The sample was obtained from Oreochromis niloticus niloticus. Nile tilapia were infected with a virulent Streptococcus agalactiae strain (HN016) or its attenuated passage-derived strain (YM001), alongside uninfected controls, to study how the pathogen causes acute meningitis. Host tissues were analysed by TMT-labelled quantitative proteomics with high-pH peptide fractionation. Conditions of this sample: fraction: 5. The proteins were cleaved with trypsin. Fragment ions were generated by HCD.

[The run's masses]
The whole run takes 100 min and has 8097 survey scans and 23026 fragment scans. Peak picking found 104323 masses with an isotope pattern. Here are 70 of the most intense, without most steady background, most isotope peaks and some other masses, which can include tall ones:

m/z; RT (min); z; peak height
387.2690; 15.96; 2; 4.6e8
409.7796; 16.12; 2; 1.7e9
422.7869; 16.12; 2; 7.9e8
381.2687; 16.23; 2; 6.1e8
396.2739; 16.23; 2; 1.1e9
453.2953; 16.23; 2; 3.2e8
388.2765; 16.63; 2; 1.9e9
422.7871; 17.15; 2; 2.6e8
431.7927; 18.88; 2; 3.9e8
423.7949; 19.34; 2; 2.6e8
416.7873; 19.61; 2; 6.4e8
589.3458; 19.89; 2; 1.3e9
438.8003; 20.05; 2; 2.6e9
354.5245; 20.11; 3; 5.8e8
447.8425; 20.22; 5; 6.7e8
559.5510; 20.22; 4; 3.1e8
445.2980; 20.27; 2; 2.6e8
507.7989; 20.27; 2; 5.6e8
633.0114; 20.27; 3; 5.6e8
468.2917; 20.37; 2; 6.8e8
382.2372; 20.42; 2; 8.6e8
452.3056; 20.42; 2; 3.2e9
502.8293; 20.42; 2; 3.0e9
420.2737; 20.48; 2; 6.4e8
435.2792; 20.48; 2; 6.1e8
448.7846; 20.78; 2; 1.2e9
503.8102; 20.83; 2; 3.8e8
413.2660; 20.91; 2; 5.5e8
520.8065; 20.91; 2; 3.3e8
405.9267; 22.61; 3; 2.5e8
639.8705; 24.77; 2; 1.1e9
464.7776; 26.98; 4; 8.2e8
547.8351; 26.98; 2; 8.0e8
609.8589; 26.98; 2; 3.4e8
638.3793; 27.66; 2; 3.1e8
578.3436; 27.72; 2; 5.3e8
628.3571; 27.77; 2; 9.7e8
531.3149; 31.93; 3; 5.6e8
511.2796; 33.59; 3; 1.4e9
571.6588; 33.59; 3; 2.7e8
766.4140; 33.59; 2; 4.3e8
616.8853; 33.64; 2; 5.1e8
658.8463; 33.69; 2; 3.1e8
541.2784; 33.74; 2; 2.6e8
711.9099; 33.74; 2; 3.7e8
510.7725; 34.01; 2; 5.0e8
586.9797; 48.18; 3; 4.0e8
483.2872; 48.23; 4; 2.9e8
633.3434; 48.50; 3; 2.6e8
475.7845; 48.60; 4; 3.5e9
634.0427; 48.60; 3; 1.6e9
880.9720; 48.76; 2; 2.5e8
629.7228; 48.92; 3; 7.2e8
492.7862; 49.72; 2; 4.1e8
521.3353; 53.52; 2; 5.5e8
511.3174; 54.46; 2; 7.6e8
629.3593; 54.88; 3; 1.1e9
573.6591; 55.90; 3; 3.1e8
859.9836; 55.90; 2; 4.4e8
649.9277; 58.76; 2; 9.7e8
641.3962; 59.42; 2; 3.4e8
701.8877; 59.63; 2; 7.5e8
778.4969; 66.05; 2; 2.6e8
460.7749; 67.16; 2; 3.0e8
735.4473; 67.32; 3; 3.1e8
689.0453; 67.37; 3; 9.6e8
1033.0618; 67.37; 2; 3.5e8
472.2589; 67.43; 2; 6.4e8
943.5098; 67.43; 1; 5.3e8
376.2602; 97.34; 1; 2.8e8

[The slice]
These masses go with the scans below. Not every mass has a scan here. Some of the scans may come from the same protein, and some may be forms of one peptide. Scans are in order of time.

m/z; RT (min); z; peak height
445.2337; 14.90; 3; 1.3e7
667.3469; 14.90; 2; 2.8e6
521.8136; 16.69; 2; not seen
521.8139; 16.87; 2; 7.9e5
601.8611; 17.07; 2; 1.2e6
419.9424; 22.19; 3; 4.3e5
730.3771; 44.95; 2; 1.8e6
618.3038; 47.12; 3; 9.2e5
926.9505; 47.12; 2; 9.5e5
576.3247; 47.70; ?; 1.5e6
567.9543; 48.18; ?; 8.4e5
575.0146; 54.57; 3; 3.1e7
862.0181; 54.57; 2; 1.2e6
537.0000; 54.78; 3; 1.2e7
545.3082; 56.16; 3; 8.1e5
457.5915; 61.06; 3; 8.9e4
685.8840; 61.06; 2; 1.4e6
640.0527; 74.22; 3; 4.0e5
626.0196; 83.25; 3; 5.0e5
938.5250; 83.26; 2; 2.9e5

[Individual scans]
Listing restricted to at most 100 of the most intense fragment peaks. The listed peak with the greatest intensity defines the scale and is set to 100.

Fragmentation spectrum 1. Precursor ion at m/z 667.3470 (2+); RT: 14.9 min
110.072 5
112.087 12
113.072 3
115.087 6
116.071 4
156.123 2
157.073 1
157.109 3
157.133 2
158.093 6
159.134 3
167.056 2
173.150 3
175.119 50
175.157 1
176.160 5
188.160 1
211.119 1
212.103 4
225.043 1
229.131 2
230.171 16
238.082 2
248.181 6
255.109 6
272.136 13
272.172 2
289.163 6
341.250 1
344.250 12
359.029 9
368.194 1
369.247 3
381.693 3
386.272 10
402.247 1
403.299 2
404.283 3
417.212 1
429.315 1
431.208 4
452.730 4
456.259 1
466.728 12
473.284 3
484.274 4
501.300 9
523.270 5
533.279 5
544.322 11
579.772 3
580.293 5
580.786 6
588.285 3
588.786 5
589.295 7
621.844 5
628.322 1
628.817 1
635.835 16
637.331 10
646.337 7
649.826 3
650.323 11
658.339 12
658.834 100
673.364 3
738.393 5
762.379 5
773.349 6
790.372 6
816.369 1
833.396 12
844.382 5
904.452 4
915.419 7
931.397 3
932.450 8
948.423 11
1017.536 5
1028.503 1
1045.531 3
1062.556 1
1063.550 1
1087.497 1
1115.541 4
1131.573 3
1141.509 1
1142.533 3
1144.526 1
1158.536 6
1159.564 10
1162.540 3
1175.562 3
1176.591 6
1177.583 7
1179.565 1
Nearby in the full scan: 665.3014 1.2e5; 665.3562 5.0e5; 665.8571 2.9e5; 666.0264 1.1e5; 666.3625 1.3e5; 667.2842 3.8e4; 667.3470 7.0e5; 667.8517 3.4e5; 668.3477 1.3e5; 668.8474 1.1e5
Peak identities: y1+ +R (175.119) | y2+ +N (289.163) | y3+ +I (402.247) | y4+ +A (473.284) | y5+ +A (544.322) | y6+ +E (673.364) | y7+ +C[+57.0215] (833.396) | y8+ +D (948.423) | b1+ +[+229.1629]-R (386.272) | b2+ +D (501.300) | b4+ +C[+57.0215]E (790.372) | b5++ +A (431.208) | b6+ +A (932.450) | b6++ (466.728) | b7+ +I (1045.531) | b7++ (523.270) | b8++ +N (580.293) | y1-H2O+ (157.109) | y1-NH3+ (158.093) | y2-NH3+ (272.136) | y4-NH3+ (456.259) | y7-NH3+ (816.369) | y8-NH3+ (931.397) | b2-NH3+ (484.274) | b4-NH3+ (773.349) | b5-NH3+ (844.382) | b6-NH3+ (915.419) | b7-NH3+ (1028.503) | a4+ (762.379) | a6+ (904.452) | a7+ (1017.536) | parent-H2O++ (658.339) | parent-NH3++ (658.834) | R-NH3 immonium (112.087) | intact tag (230.171)
Leading candidate: [+229.1629]-RDC[+57.0215]EAAINR
Certainty: very high

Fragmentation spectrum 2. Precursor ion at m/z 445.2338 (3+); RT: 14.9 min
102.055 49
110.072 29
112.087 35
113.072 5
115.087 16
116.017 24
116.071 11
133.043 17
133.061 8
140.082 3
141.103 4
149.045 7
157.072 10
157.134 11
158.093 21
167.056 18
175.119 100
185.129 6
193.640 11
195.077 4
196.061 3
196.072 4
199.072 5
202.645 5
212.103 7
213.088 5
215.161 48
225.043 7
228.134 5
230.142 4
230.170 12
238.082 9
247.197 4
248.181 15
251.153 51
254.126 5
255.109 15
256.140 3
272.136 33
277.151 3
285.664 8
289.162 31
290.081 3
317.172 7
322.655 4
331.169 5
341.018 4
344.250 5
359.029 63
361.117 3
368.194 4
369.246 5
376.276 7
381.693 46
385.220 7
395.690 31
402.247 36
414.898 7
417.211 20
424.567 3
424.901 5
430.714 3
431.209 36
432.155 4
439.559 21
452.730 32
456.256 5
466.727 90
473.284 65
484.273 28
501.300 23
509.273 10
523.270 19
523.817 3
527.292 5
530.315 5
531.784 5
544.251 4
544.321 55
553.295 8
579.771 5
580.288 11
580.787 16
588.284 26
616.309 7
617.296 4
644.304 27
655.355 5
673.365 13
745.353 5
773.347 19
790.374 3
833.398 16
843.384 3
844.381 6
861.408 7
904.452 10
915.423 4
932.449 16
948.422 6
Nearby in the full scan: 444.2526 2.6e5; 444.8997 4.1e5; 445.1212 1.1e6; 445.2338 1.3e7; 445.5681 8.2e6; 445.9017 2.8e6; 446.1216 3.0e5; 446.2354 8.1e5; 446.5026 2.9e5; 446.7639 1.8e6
Same neutral mass as scan 1, in a different charge state and at about the same time. The peaks in common include scan 1's y1+, y2+, y3+, y4+, y5+, y6+, y7+ and y8+.
Peak identities: y1+ +R (175.119) | y2+ +N (289.162) | y3+ +I (402.247) | y4+ +A (473.284) | y5+ +A (544.321) | y6+ +E (673.365) | y7+ +C[+57.0215] (833.398) | y8+ +D (948.422) | b1++ +[+229.1629]-R (193.640) | b2+ +D (501.300) | b2++ (251.153) | b3++ +C[+57.0215] (331.169) | b4+ +E (790.374) | b4++ (395.690) | b5+ +A (861.408) | b5++ (431.209) | b6+ +A (932.449) | b6++ (466.727) | b7++ +I (523.270) | b8++ +N (580.288) | y1-NH3+ (158.093) | y2-NH3+ (272.136) | y3-NH3+ (385.220) | y4-NH3+ (456.256) | y5-NH3+ (527.292) | y6-H2O+ (655.355) | b2-NH3+ (484.273) | b3-NH3+ (644.304) | b3-NH3++ (322.655) | b4-NH3+ (773.347) | b5-NH3+ (844.381) | b6-NH3+ (915.423) | a6+ (904.452) | parent-NH3+++ (439.559) | internal AI-CO (157.134) | internal AI (185.129) | internal IN (228.134) | internal C[+57.0215]E (290.081) | internal C[+57.0215]EA (361.117) | internal C[+57.0215]EAA (432.155) | E immonium (102.055) | R-NH3 immonium (112.087) | C(cam) immonium (133.043) | intact tag (230.170) | b8++ isotope (580.787)
Leading candidate: [+229.1629]-RDC[+57.0215]EAAINR
Certainty: very high

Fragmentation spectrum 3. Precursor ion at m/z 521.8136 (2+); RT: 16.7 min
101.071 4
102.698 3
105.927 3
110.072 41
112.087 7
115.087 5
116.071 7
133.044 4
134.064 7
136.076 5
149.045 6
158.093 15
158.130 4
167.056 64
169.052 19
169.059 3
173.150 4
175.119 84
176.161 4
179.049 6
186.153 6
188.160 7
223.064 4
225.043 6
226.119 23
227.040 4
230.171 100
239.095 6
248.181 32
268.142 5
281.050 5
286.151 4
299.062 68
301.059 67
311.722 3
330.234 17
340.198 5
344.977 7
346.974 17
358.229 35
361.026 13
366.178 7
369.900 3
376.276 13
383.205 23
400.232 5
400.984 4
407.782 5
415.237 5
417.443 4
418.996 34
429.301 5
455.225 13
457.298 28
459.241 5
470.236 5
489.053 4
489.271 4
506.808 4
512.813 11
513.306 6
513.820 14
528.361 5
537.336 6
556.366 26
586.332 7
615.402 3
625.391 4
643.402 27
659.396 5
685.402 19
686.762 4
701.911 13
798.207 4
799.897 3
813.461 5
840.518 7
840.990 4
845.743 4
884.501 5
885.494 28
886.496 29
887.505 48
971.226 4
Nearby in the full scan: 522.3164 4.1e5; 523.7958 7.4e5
Peak identities: y1+ +R (175.119) | y3+ +PQ (400.232) | y5+ +VS (586.332) | y6+ +V (685.402) | b1+ +[+229.1629]-Q (358.229) | b2+ +V (457.298) | b3+ +V (556.366) | b4+ +S (643.402) | y1-NH3+ (158.093) | y2-NH3+ (286.151) | y3-NH3+ (383.205) | y4-NH3+ (470.236) | b4-H2O+ (625.391) | a1+ (330.234) | a2+ (429.301) | a4+ (615.402) | parent-H2O++ (512.813) | parent-NH3++ (513.306) | Q immonium (101.071) | R-NH3 immonium (112.087) | intact tag (230.171)
Leading candidate: [+229.1629]-QVVSPQR
Certainty: high

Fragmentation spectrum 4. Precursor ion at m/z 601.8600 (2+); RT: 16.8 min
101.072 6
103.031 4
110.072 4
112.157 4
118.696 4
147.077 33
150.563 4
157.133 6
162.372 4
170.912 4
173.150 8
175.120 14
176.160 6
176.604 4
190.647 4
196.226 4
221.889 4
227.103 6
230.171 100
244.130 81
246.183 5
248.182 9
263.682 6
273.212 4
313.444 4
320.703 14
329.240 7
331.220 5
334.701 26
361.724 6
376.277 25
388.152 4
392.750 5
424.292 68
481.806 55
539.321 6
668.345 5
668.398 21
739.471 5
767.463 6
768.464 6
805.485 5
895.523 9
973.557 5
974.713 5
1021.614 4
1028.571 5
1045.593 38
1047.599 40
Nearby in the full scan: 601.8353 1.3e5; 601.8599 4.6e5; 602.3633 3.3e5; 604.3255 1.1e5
Peak identities: nothing assigned
Leading candidate: not identified

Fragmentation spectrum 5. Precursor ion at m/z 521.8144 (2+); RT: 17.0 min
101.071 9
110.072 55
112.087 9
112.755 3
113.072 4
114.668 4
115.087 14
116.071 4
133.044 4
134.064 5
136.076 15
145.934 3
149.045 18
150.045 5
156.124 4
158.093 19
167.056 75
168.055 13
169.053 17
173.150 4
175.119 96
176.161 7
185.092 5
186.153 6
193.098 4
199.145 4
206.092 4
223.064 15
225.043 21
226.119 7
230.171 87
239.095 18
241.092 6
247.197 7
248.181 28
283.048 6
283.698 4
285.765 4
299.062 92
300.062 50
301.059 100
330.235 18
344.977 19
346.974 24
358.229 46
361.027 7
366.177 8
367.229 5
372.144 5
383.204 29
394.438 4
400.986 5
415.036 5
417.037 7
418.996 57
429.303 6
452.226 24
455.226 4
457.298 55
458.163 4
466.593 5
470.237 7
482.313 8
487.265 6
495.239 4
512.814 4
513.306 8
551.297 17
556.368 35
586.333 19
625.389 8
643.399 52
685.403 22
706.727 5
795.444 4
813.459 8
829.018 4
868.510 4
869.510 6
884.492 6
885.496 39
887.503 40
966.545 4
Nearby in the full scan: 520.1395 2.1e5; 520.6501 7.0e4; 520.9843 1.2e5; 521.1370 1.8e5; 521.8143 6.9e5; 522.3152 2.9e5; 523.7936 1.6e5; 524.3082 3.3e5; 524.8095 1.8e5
Same precursor as scan 3 and at about the same time. Shared peaks include scan 3's b1+, b2+, b3+, b4+, y1+, y5+ and y6+.
Peak identities: y1+ +R (175.119) | y4+ +SPQ (487.265) | y5+ +V (586.333) | y6+ +V (685.403) | b1+ +[+229.1629]-Q (358.229) | b2+ +V (457.298) | b3+ +V (556.368) | b4+ +S (643.399) | b6+ +PQ (868.510) | y1-NH3+ (158.093) | y3-NH3+ (383.204) | y4-NH3+ (470.237) | b4-H2O+ (625.389) | a1+ (330.235) | a2+ (429.303) | parent-H2O++ (512.814) | parent-NH3++ (513.306) | Q immonium (101.071) | R-NH3 immonium (112.087) | intact tag (230.171)
Leading candidate: [+229.1629]-QVVSPQR
Certainty: high

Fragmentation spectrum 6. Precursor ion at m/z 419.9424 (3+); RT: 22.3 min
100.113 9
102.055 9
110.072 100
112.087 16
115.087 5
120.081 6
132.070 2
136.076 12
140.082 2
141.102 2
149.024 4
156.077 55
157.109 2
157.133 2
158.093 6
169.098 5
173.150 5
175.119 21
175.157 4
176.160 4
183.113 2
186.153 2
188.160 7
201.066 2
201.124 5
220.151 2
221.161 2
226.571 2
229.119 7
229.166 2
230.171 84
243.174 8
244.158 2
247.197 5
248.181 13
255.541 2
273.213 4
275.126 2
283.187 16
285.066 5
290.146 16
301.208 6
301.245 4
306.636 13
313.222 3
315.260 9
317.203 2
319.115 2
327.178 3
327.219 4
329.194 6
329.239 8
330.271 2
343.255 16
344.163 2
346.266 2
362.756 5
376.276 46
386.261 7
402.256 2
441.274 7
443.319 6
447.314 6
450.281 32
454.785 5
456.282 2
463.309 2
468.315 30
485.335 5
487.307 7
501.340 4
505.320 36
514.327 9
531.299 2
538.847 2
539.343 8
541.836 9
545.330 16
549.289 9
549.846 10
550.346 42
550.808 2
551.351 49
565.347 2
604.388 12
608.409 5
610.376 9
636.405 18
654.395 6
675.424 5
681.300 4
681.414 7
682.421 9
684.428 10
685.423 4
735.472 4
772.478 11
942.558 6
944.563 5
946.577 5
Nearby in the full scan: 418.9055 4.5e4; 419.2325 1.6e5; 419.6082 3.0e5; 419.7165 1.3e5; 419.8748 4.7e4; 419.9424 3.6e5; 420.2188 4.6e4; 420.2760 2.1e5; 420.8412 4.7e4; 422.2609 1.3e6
Peak identities: y1+ +K[+229.1629] (376.276) | y2+ +E (505.320) | y3+ +V (604.388) | y4+ +A (675.424) | y5+ +P (772.478) | b1+ +[+229.1629]-V (329.239) | b2+ +R (485.335) | b2++ (243.174) | b4++ +PA (327.219) | b6++ +VE (441.274) | y2-H2O+ (487.307) | y2-H2O++ (244.158) | y6-NH3++ (456.282) | b2-NH3+ (468.315) | b3-NH3++ (283.187) | b4-NH3+ (636.405) | b5-NH3+ (735.472) | a1+ (301.245) | E immonium (102.055) | R-NH3 immonium (112.087) | intact tag (230.171)
Leading candidate: [+229.1629]-VRPAVEK[+229.1629] selected as M+1
Certainty: very high

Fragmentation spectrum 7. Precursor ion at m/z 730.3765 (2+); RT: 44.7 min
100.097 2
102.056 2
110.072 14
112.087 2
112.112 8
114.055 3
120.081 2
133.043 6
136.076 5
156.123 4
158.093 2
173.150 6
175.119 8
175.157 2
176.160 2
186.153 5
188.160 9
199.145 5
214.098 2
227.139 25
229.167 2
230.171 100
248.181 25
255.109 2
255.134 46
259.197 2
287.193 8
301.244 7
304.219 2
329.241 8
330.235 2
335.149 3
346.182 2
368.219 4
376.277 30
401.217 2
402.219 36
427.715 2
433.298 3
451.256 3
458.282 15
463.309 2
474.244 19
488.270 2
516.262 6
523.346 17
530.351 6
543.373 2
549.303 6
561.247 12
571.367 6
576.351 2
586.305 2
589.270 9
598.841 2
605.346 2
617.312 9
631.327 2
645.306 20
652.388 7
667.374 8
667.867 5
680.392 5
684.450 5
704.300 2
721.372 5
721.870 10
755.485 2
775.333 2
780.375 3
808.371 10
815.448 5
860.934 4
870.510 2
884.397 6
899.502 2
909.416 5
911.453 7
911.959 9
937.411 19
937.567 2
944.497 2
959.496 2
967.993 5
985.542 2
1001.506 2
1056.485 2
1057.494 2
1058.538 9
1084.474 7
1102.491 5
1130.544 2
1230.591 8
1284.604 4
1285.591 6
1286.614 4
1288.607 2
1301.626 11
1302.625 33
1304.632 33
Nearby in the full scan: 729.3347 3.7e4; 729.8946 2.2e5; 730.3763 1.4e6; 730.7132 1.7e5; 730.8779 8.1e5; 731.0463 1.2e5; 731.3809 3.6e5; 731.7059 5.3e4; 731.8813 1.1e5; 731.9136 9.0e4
Peak identities: y1+ +K[+229.1629] (376.277) | y2+ +F (523.346) | y3+ +E (652.388) | y4+ +Y (815.448) | y5+ +E (944.497) | y6+ +N (1058.538) | b1+ +[+229.1629]-G (287.193) | b2+ +D (402.219) | b3+ +N (516.262) | b4+ +E (645.306) | b5+ +Y (808.371) | b6+ +E (937.411) | b7+ +F (1084.474) | a1+ (259.197) | a3+ (488.270) | a4+ (617.312) | a5+ (780.375) | a6+ (909.416) | a7+ (1056.485) | parent-H2O++ (721.372) | parent-NH3++ (721.870) | E immonium (102.056) | F immonium (120.081) | Y immonium (136.076) | intact tag (230.171) | a7+ isotope (1057.494)
Leading candidate: [+229.1629]-GDNEYEFK[+229.1629]
Certainty: very high

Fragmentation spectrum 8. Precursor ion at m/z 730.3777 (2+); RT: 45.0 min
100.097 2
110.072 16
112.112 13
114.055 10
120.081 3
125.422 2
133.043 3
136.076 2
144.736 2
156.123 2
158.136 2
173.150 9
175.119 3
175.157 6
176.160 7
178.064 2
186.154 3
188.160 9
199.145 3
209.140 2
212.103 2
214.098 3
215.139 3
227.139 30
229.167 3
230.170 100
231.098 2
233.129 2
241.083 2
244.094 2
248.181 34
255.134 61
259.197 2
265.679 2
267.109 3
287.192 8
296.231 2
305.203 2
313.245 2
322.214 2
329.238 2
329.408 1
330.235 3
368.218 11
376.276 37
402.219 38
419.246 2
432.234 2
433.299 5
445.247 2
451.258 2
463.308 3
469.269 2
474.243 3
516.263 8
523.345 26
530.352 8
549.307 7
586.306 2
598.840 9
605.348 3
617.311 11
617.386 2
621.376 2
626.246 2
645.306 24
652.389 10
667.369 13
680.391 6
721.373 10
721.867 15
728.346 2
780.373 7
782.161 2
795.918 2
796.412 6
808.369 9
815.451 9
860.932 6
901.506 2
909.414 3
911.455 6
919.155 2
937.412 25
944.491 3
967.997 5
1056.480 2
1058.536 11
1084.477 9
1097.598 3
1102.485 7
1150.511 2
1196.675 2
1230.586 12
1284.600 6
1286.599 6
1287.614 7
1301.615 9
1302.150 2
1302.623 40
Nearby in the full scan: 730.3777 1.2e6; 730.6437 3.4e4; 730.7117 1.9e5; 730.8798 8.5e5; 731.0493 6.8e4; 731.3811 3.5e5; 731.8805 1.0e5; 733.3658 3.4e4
The same precursor as scan 7 and at about the same time. The peaks in common include that scan's b6+, b7+, y1+, y2+, y3+, y4+, y5+ and y6+.
Peak identities: y1+ +K[+229.1629] (376.276) | y2+ +F (523.345) | y3+ +E (652.389) | y4+ +Y (815.451) | y5+ +E (944.491) | y6+ +N (1058.536) | b1+ +[+229.1629]-G (287.192) | b2+ +D (402.219) | b3+ +N (516.263) | b4+ +E (645.306) | b5+ +Y (808.369) | b6+ +E (937.412) | b7+ +F (1084.477) | a1+ (259.197) | a4+ (617.311) | a5+ (780.373) | a6+ (909.414) | a7+ (1056.480) | parent-H2O++ (721.373) | parent-NH3++ (721.867) | F immonium (120.081) | Y immonium (136.076) | intact tag (230.170)
Leading candidate: [+229.1629]-GDNEYEFK[+229.1629]
Certainty: very high

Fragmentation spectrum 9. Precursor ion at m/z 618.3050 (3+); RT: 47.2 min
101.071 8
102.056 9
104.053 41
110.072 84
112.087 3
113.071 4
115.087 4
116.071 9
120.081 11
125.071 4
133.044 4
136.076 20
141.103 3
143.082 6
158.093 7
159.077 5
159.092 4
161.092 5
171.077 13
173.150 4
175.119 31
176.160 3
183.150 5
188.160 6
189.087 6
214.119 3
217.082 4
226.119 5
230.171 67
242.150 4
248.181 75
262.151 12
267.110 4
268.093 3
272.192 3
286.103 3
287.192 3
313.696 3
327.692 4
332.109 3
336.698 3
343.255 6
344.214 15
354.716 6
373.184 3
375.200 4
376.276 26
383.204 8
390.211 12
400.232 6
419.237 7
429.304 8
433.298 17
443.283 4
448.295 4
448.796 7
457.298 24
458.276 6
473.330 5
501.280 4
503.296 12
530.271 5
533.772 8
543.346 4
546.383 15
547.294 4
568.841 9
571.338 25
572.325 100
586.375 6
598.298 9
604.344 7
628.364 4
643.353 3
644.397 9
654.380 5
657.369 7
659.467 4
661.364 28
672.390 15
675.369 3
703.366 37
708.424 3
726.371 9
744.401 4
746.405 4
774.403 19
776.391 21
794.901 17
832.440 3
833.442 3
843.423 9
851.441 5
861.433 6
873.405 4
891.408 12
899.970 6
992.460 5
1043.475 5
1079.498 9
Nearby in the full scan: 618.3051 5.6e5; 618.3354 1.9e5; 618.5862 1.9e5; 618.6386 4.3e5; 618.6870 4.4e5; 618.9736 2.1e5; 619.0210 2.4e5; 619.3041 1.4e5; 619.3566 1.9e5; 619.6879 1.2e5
Peak identities: y1+ +R (175.119) | y2+ +S (262.151) | y3+ +Q (390.211) | y4+ +L (503.296) | y5+ +T (604.344) | y6+ +G (661.364) | y7+ +D (776.391) | y9+ +TD (992.460) | y10+ +S (1079.498) | b1+ +[+229.1629]-L (343.255) | b2+ +N (457.298) | b3+ +D (572.325) | b4+ +M (703.366) | b5+ +A (774.403) | b6+ +S (861.433) | y1-NH3+ (158.093) | y3-NH3+ (373.184) | y6-H2O+ (643.353) | y8-H2O+ (873.405) | b6-H2O+ (843.423) | a2+ (429.304) | a4+ (675.369) | a5+ (746.405) | a6+ (833.442) | internal TDD (332.109) | Q immonium (101.071) | M immonium (104.053) | R-NH3 immonium (112.087) | intact tag (230.171)
Leading candidate: [+229.1629]-LNDMASTDDGTLQSR
Certainty: very high

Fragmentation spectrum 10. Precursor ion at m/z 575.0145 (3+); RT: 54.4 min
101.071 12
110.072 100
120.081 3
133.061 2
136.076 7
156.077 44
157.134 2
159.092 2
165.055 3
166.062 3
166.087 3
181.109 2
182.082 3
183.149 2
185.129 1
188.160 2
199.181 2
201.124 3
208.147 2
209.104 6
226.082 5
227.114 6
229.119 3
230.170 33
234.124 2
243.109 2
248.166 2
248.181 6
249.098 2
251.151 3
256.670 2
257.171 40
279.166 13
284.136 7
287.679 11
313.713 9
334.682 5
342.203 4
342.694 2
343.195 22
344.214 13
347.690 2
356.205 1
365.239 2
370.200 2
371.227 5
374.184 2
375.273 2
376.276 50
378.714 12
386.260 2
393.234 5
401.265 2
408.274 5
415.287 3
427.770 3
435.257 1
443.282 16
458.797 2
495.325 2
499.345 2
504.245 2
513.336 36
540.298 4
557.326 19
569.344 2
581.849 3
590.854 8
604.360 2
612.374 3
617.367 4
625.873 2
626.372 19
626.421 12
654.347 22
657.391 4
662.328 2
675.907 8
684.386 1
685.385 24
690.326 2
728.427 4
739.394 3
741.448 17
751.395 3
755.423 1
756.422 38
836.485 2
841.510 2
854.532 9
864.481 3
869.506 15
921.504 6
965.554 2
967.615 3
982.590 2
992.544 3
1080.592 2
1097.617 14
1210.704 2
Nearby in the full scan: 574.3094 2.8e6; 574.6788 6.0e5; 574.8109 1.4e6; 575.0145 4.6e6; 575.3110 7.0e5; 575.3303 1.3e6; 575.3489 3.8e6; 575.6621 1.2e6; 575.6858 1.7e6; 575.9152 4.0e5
Peak identities: y1+ +K[+229.1629] (376.276) | y2+ +H (513.336) | y2++ (257.171) | y3+ +L (626.421) | y3++ (313.713) | y4+ +D (741.448) | y4++ (371.227) | y5+ +L (854.532) | y5++ (427.770) | y6+ +L (967.615) | b1+ +[+229.1629]-N (344.214) | b2+ +V (443.282) | b3+ +N (557.326) | b4+ +Q (685.385) | b5+ +A (756.422) | b6+ +L (869.506) | b7+ +L (982.590) | b8+ +D (1097.617) | b9+ +L (1210.704) | y2-H2O+ (495.325) | b3-NH3+ (540.298) | b5-NH3+ (739.394) | b8-NH3+ (1080.592) | a2+ (415.287) | a4+ (657.391) | a5+ (728.427) | a6+ (841.510) | parent-NH3+++ (569.344) | internal AL-CO (157.134) | internal AL (185.129) | internal LD-CO (201.124) | internal LD (229.119) | internal NQ (243.109) | internal LH (251.151) | internal LLD (342.203) | Q immonium (101.071) | H immonium (110.072) | intact tag (230.170)
Leading candidate: [+229.1629]-NVNQALLDLHK[+229.1629]
Certainty: very high

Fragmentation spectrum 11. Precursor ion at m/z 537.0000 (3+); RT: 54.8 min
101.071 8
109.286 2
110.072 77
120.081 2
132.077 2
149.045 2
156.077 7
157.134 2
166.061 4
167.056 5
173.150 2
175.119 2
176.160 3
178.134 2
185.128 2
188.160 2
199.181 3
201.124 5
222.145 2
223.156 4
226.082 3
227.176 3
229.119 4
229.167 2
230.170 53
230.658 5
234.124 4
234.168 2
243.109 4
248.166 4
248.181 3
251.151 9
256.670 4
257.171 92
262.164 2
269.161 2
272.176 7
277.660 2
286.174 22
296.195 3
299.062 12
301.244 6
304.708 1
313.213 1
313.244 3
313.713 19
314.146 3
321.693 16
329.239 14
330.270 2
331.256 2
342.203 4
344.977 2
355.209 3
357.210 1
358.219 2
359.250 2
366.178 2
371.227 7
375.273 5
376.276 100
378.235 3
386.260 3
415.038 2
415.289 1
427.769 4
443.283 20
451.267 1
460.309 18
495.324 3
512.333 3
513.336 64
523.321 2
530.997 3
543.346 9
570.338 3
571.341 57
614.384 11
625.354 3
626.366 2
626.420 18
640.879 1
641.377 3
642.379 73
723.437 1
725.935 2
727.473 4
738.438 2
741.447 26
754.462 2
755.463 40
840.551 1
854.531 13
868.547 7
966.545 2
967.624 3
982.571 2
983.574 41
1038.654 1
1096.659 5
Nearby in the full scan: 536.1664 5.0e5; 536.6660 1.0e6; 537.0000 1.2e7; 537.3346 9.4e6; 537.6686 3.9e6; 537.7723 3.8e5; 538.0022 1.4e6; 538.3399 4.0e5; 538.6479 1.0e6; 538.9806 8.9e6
Relative to scan 10, this peptide measures about 114.04 Da lighter. The peaks in common include that scan's y2++, y3+, y3++, y4+, y4++, y5+, y5++ and y6+. Moved by the same mass: that scan's b2+ to 329.239 (b1+ here), b3+ to 443.283 (b2+ here), b4+ to 571.341 (b3+ here), b5+ to 642.379 (b4+ here), b6+ to 755.463 (b5+ here).
Peak identities: y1+ +K[+229.1629] (376.276) | y2+ +H (513.336) | y2++ (257.171) | y3+ +L (626.420) | y3++ (313.713) | y4+ +D (741.447) | y4++ (371.227) | y5+ +L (854.531) | y5++ (427.769) | y6+ +L (967.624) | y7+ +A (1038.654) | y9++ +NQ (640.879) | b1+ +[+229.1629]-V (329.239) | b2+ +N (443.283) | b3+ +Q (571.341) | b4+ +A (642.379) | b5+ +L (755.463) | b6+ +L (868.547) | b7+ +D (983.574) | b8+ +L (1096.659) | y1-NH3+ (359.250) | y2-H2O+ (495.324) | y4-H2O+ (723.437) | b4-NH3+ (625.354) | b5-NH3+ (738.438) | b7-NH3+ (966.545) | a1+ (301.244) | a2+ (415.289) | a3+ (543.346) | a4+ (614.384) | a5+ (727.473) | a6+ (840.551) | parent-H2O+++ (530.997) | internal AL-CO (157.134) | internal AL (185.128) | internal LL-CO (199.181) | internal LD-CO (201.124) | internal LH-CO (223.156) | internal LL (227.176) | internal LD (229.119) | internal NQ (243.109) | internal LH (251.151) | internal NQA (314.146) | internal LLD (342.203) | internal DLH (366.178) | Q immonium (101.071) | H immonium (110.072) | intact tag (230.170)
Leading candidate: [+229.1629]-VNQALLDLHK[+229.1629]
Certainty: very high

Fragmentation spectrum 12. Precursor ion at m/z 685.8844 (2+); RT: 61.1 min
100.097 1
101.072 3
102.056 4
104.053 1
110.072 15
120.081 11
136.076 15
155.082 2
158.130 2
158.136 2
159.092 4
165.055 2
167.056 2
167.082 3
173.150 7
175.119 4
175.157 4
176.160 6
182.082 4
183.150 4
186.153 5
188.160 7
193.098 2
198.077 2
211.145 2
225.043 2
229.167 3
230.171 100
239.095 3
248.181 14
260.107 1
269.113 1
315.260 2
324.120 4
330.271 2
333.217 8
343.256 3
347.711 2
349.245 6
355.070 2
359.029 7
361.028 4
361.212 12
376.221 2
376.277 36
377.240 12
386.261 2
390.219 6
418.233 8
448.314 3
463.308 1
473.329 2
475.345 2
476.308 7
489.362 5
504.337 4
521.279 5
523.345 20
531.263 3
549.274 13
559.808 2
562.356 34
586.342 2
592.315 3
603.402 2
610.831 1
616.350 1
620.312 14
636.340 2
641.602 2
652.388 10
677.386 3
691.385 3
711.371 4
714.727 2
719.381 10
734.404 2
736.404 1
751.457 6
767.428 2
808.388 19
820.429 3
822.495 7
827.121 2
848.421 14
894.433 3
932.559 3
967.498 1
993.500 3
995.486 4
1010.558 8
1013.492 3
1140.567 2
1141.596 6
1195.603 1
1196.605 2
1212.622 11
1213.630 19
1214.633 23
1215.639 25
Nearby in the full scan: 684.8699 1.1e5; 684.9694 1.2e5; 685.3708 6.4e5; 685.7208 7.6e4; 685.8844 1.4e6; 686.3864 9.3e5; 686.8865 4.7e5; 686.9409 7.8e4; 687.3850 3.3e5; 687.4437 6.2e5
Peak identities: y1+ +K[+229.1629] (376.277) | y2+ +F (523.345) | y3+ +E (652.388) | y4+ +V (751.457) | y5+ +A (822.495) | y7+ +GM (1010.558) | b1+ +[+229.1629]-M (361.212) | b2+ +G (418.233) | b3+ +M (549.274) | b4+ +A (620.312) | b5+ +V (719.381) | b6+ +E (848.421) | b7+ +F (995.486) | b3-H2O+ (531.263) | a1+ (333.217) | a3+ (521.279) | a4+ (592.315) | a5+ (691.385) | a6+ (820.429) | a7+ (967.498) | internal GMA (260.107) | E immonium (102.056) | M immonium (104.053) | F immonium (120.081) | intact tag (230.171)
Leading candidate: [+229.1629]-MGMAVEFK[+229.1629]
Certainty: very high

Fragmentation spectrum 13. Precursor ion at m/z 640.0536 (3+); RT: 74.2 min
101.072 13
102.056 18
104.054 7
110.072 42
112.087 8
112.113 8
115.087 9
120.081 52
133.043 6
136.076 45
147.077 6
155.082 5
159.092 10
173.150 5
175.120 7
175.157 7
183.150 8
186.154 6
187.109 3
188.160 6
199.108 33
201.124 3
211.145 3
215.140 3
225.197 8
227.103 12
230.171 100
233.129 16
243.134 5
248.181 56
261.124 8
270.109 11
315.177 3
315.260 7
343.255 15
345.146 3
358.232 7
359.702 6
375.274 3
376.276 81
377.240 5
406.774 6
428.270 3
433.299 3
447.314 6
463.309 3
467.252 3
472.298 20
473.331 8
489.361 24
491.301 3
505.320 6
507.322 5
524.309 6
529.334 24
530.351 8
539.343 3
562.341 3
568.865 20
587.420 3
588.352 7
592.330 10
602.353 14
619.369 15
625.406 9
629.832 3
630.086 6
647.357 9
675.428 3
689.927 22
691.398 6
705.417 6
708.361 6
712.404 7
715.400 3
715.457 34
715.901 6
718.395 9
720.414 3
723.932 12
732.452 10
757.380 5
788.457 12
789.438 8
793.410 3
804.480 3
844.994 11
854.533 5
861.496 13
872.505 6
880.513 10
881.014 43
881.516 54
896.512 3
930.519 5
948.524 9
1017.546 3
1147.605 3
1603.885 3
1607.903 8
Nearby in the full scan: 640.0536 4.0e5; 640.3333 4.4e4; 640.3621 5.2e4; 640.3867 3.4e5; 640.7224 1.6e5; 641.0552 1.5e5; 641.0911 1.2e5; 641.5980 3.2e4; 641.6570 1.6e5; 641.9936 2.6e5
Peak identities: y1+ +K[+229.1629] (376.276) | y2+ +I (489.361) | y4+ +PE (715.457) | y4++ (358.232) | y7++ +SVR (529.334) | y10++ +FLE (723.932) | y11++ +E (788.457) | b1+ +[+229.1629]-L (343.255) | b2+ +E (472.298) | b3+ +F (619.369) | b4+ +L (732.452) | b5+ +E (861.496) | b6+ +S (948.524) | b8++ +VR (602.353) | b10++ +PE (715.400) | y5-NH3+ (854.533) | b6-H2O+ (930.519) | a1+ (315.260) | E immonium (102.056) | R-NH3 immonium (112.087) | F immonium (120.081) | intact tag (230.171)
Leading candidate: [+229.1629]-LEFLESVRPEIK[+229.1629]
Certainty: very high

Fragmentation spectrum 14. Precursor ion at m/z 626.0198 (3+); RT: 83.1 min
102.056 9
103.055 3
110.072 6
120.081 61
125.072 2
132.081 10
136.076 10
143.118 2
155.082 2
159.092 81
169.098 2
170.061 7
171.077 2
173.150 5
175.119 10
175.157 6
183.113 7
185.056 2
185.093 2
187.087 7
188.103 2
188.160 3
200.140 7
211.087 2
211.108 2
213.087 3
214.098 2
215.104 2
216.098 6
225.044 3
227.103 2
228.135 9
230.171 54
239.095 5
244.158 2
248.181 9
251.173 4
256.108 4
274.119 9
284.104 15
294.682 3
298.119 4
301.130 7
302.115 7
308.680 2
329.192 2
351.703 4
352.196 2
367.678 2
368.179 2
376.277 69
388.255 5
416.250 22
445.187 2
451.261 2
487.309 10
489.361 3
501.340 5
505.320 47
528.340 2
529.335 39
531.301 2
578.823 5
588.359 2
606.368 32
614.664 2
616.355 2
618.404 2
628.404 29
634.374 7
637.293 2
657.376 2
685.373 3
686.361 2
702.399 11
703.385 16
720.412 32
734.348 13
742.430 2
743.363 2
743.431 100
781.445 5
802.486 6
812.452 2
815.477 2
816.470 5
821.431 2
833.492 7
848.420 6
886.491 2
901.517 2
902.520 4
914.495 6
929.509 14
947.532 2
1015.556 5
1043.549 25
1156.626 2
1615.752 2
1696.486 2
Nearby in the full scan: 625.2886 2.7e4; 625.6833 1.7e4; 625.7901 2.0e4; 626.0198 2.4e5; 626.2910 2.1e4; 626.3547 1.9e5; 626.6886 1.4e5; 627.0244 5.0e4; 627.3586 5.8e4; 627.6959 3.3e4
Peak identities: y1+ +K[+229.1629] (376.277) | y2+ +E (505.320) | y3+ +T (606.368) | y4+ +N (720.412) | y5+ +L (833.492) | y6+ +N (947.532) | b1+ +[+229.1629]-W (416.250) | b2+ +I (529.335) | b3+ +V (628.404) | b4+ +D (743.431) | b5+ +W (929.509) | b6+ +N (1043.549) | y2-H2O+ (487.309) | y2-H2O++ (244.158) | y3-H2O+ (588.359) | y3-H2O++ (294.682) | y4-H2O+ (702.399) | y4-NH3+ (703.385) | y4-H2O++ (351.703) | y4-NH3++ (352.196) | y5-H2O+ (815.477) | y5-NH3+ (816.470) | a1+ (388.255) | a2+ (501.340) | a5+ (901.517) | a6+ (1015.556) | internal NT-CO (188.103) | internal NL-CO (200.140) | internal VD (215.104) | internal NT (216.098) | internal NL (228.135) | internal DW-CO (274.119) | internal WN (301.130) | internal DW (302.115) | E immonium (102.056) | W immonium (159.092) | intact tag (230.171)
Leading candidate: [+229.1629]-WIVDWNLNTEK[+229.1629]
Certainty: very high

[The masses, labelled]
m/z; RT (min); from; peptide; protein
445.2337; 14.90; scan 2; [+229.1629]-RDC[+57.0215]EAAINR; Ferritin (I3JH74)
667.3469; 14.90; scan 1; [+229.1629]-RDC[+57.0215]EAAINR; Ferritin (I3JH74)
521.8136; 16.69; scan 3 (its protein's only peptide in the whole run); [+229.1629]-QVVSPQR; Ig-like domain-containing protein (A0A669EDJ5) (rests on one peptide)
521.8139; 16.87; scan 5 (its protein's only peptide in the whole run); [+229.1629]-QVVSPQR; Ig-like domain-containing protein (A0A669EDJ5) (rests on one peptide)
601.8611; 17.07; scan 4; unassigned; -
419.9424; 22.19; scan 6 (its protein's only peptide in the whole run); [+229.1629]-VRPAVEK[+229.1629] selected as M+1; DAPL1 (rests on one peptide)
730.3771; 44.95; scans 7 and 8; [+229.1629]-GDNEYEFK[+229.1629]; HACD3
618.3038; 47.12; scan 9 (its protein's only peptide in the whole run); [+229.1629]-LNDMASTDDGTLQSR; RANBP3 (rests on one peptide)
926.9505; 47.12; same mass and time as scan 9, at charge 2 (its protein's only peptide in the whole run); [+229.1629]-LNDMASTDDGTLQSR; RANBP3 (rests on one peptide)
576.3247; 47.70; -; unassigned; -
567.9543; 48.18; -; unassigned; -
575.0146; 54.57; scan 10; [+229.1629]-NVNQALLDLHK[+229.1629]; Ferritin (I3JH74)
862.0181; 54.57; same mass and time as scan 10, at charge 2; [+229.1629]-NVNQALLDLHK[+229.1629]; Ferritin (I3JH74)
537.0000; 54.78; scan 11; [+229.1629]-VNQALLDLHK[+229.1629]; Ferritin (I3JH74)
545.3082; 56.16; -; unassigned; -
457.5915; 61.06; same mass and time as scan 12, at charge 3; [+229.1629]-MGMAVEFK[+229.1629]; EIF3M
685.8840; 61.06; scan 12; [+229.1629]-MGMAVEFK[+229.1629]; EIF3M
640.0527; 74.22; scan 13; [+229.1629]-LEFLESVRPEIK[+229.1629]; HACD3
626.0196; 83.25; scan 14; [+229.1629]-WIVDWNLNTEK[+229.1629]; EIF3M
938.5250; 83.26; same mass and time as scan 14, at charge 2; [+229.1629]-WIVDWNLNTEK[+229.1629]; EIF3M

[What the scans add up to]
- Scans 1, 2, 10 and 11: 3 peptides of Ferritin (LOC109202011, I3JH74). These scans cover residues 11-19 and 106-116 of its 185 residues.
- Scans 7, 8 and 13: 2 peptides of Very-long-chain (3R)-3-hydroxyacyl-CoA dehydratase (HACD3, A0A669DRG2). These scans cover residues 51-70 of its 377 residues.
- Scans 12 and 14: 2 peptides of Eukaryotic translation initiation factor 3 subunit M (EIF3M, I3JDN3). These scans cover residues 150-160 and 283-290 of its 375 residues.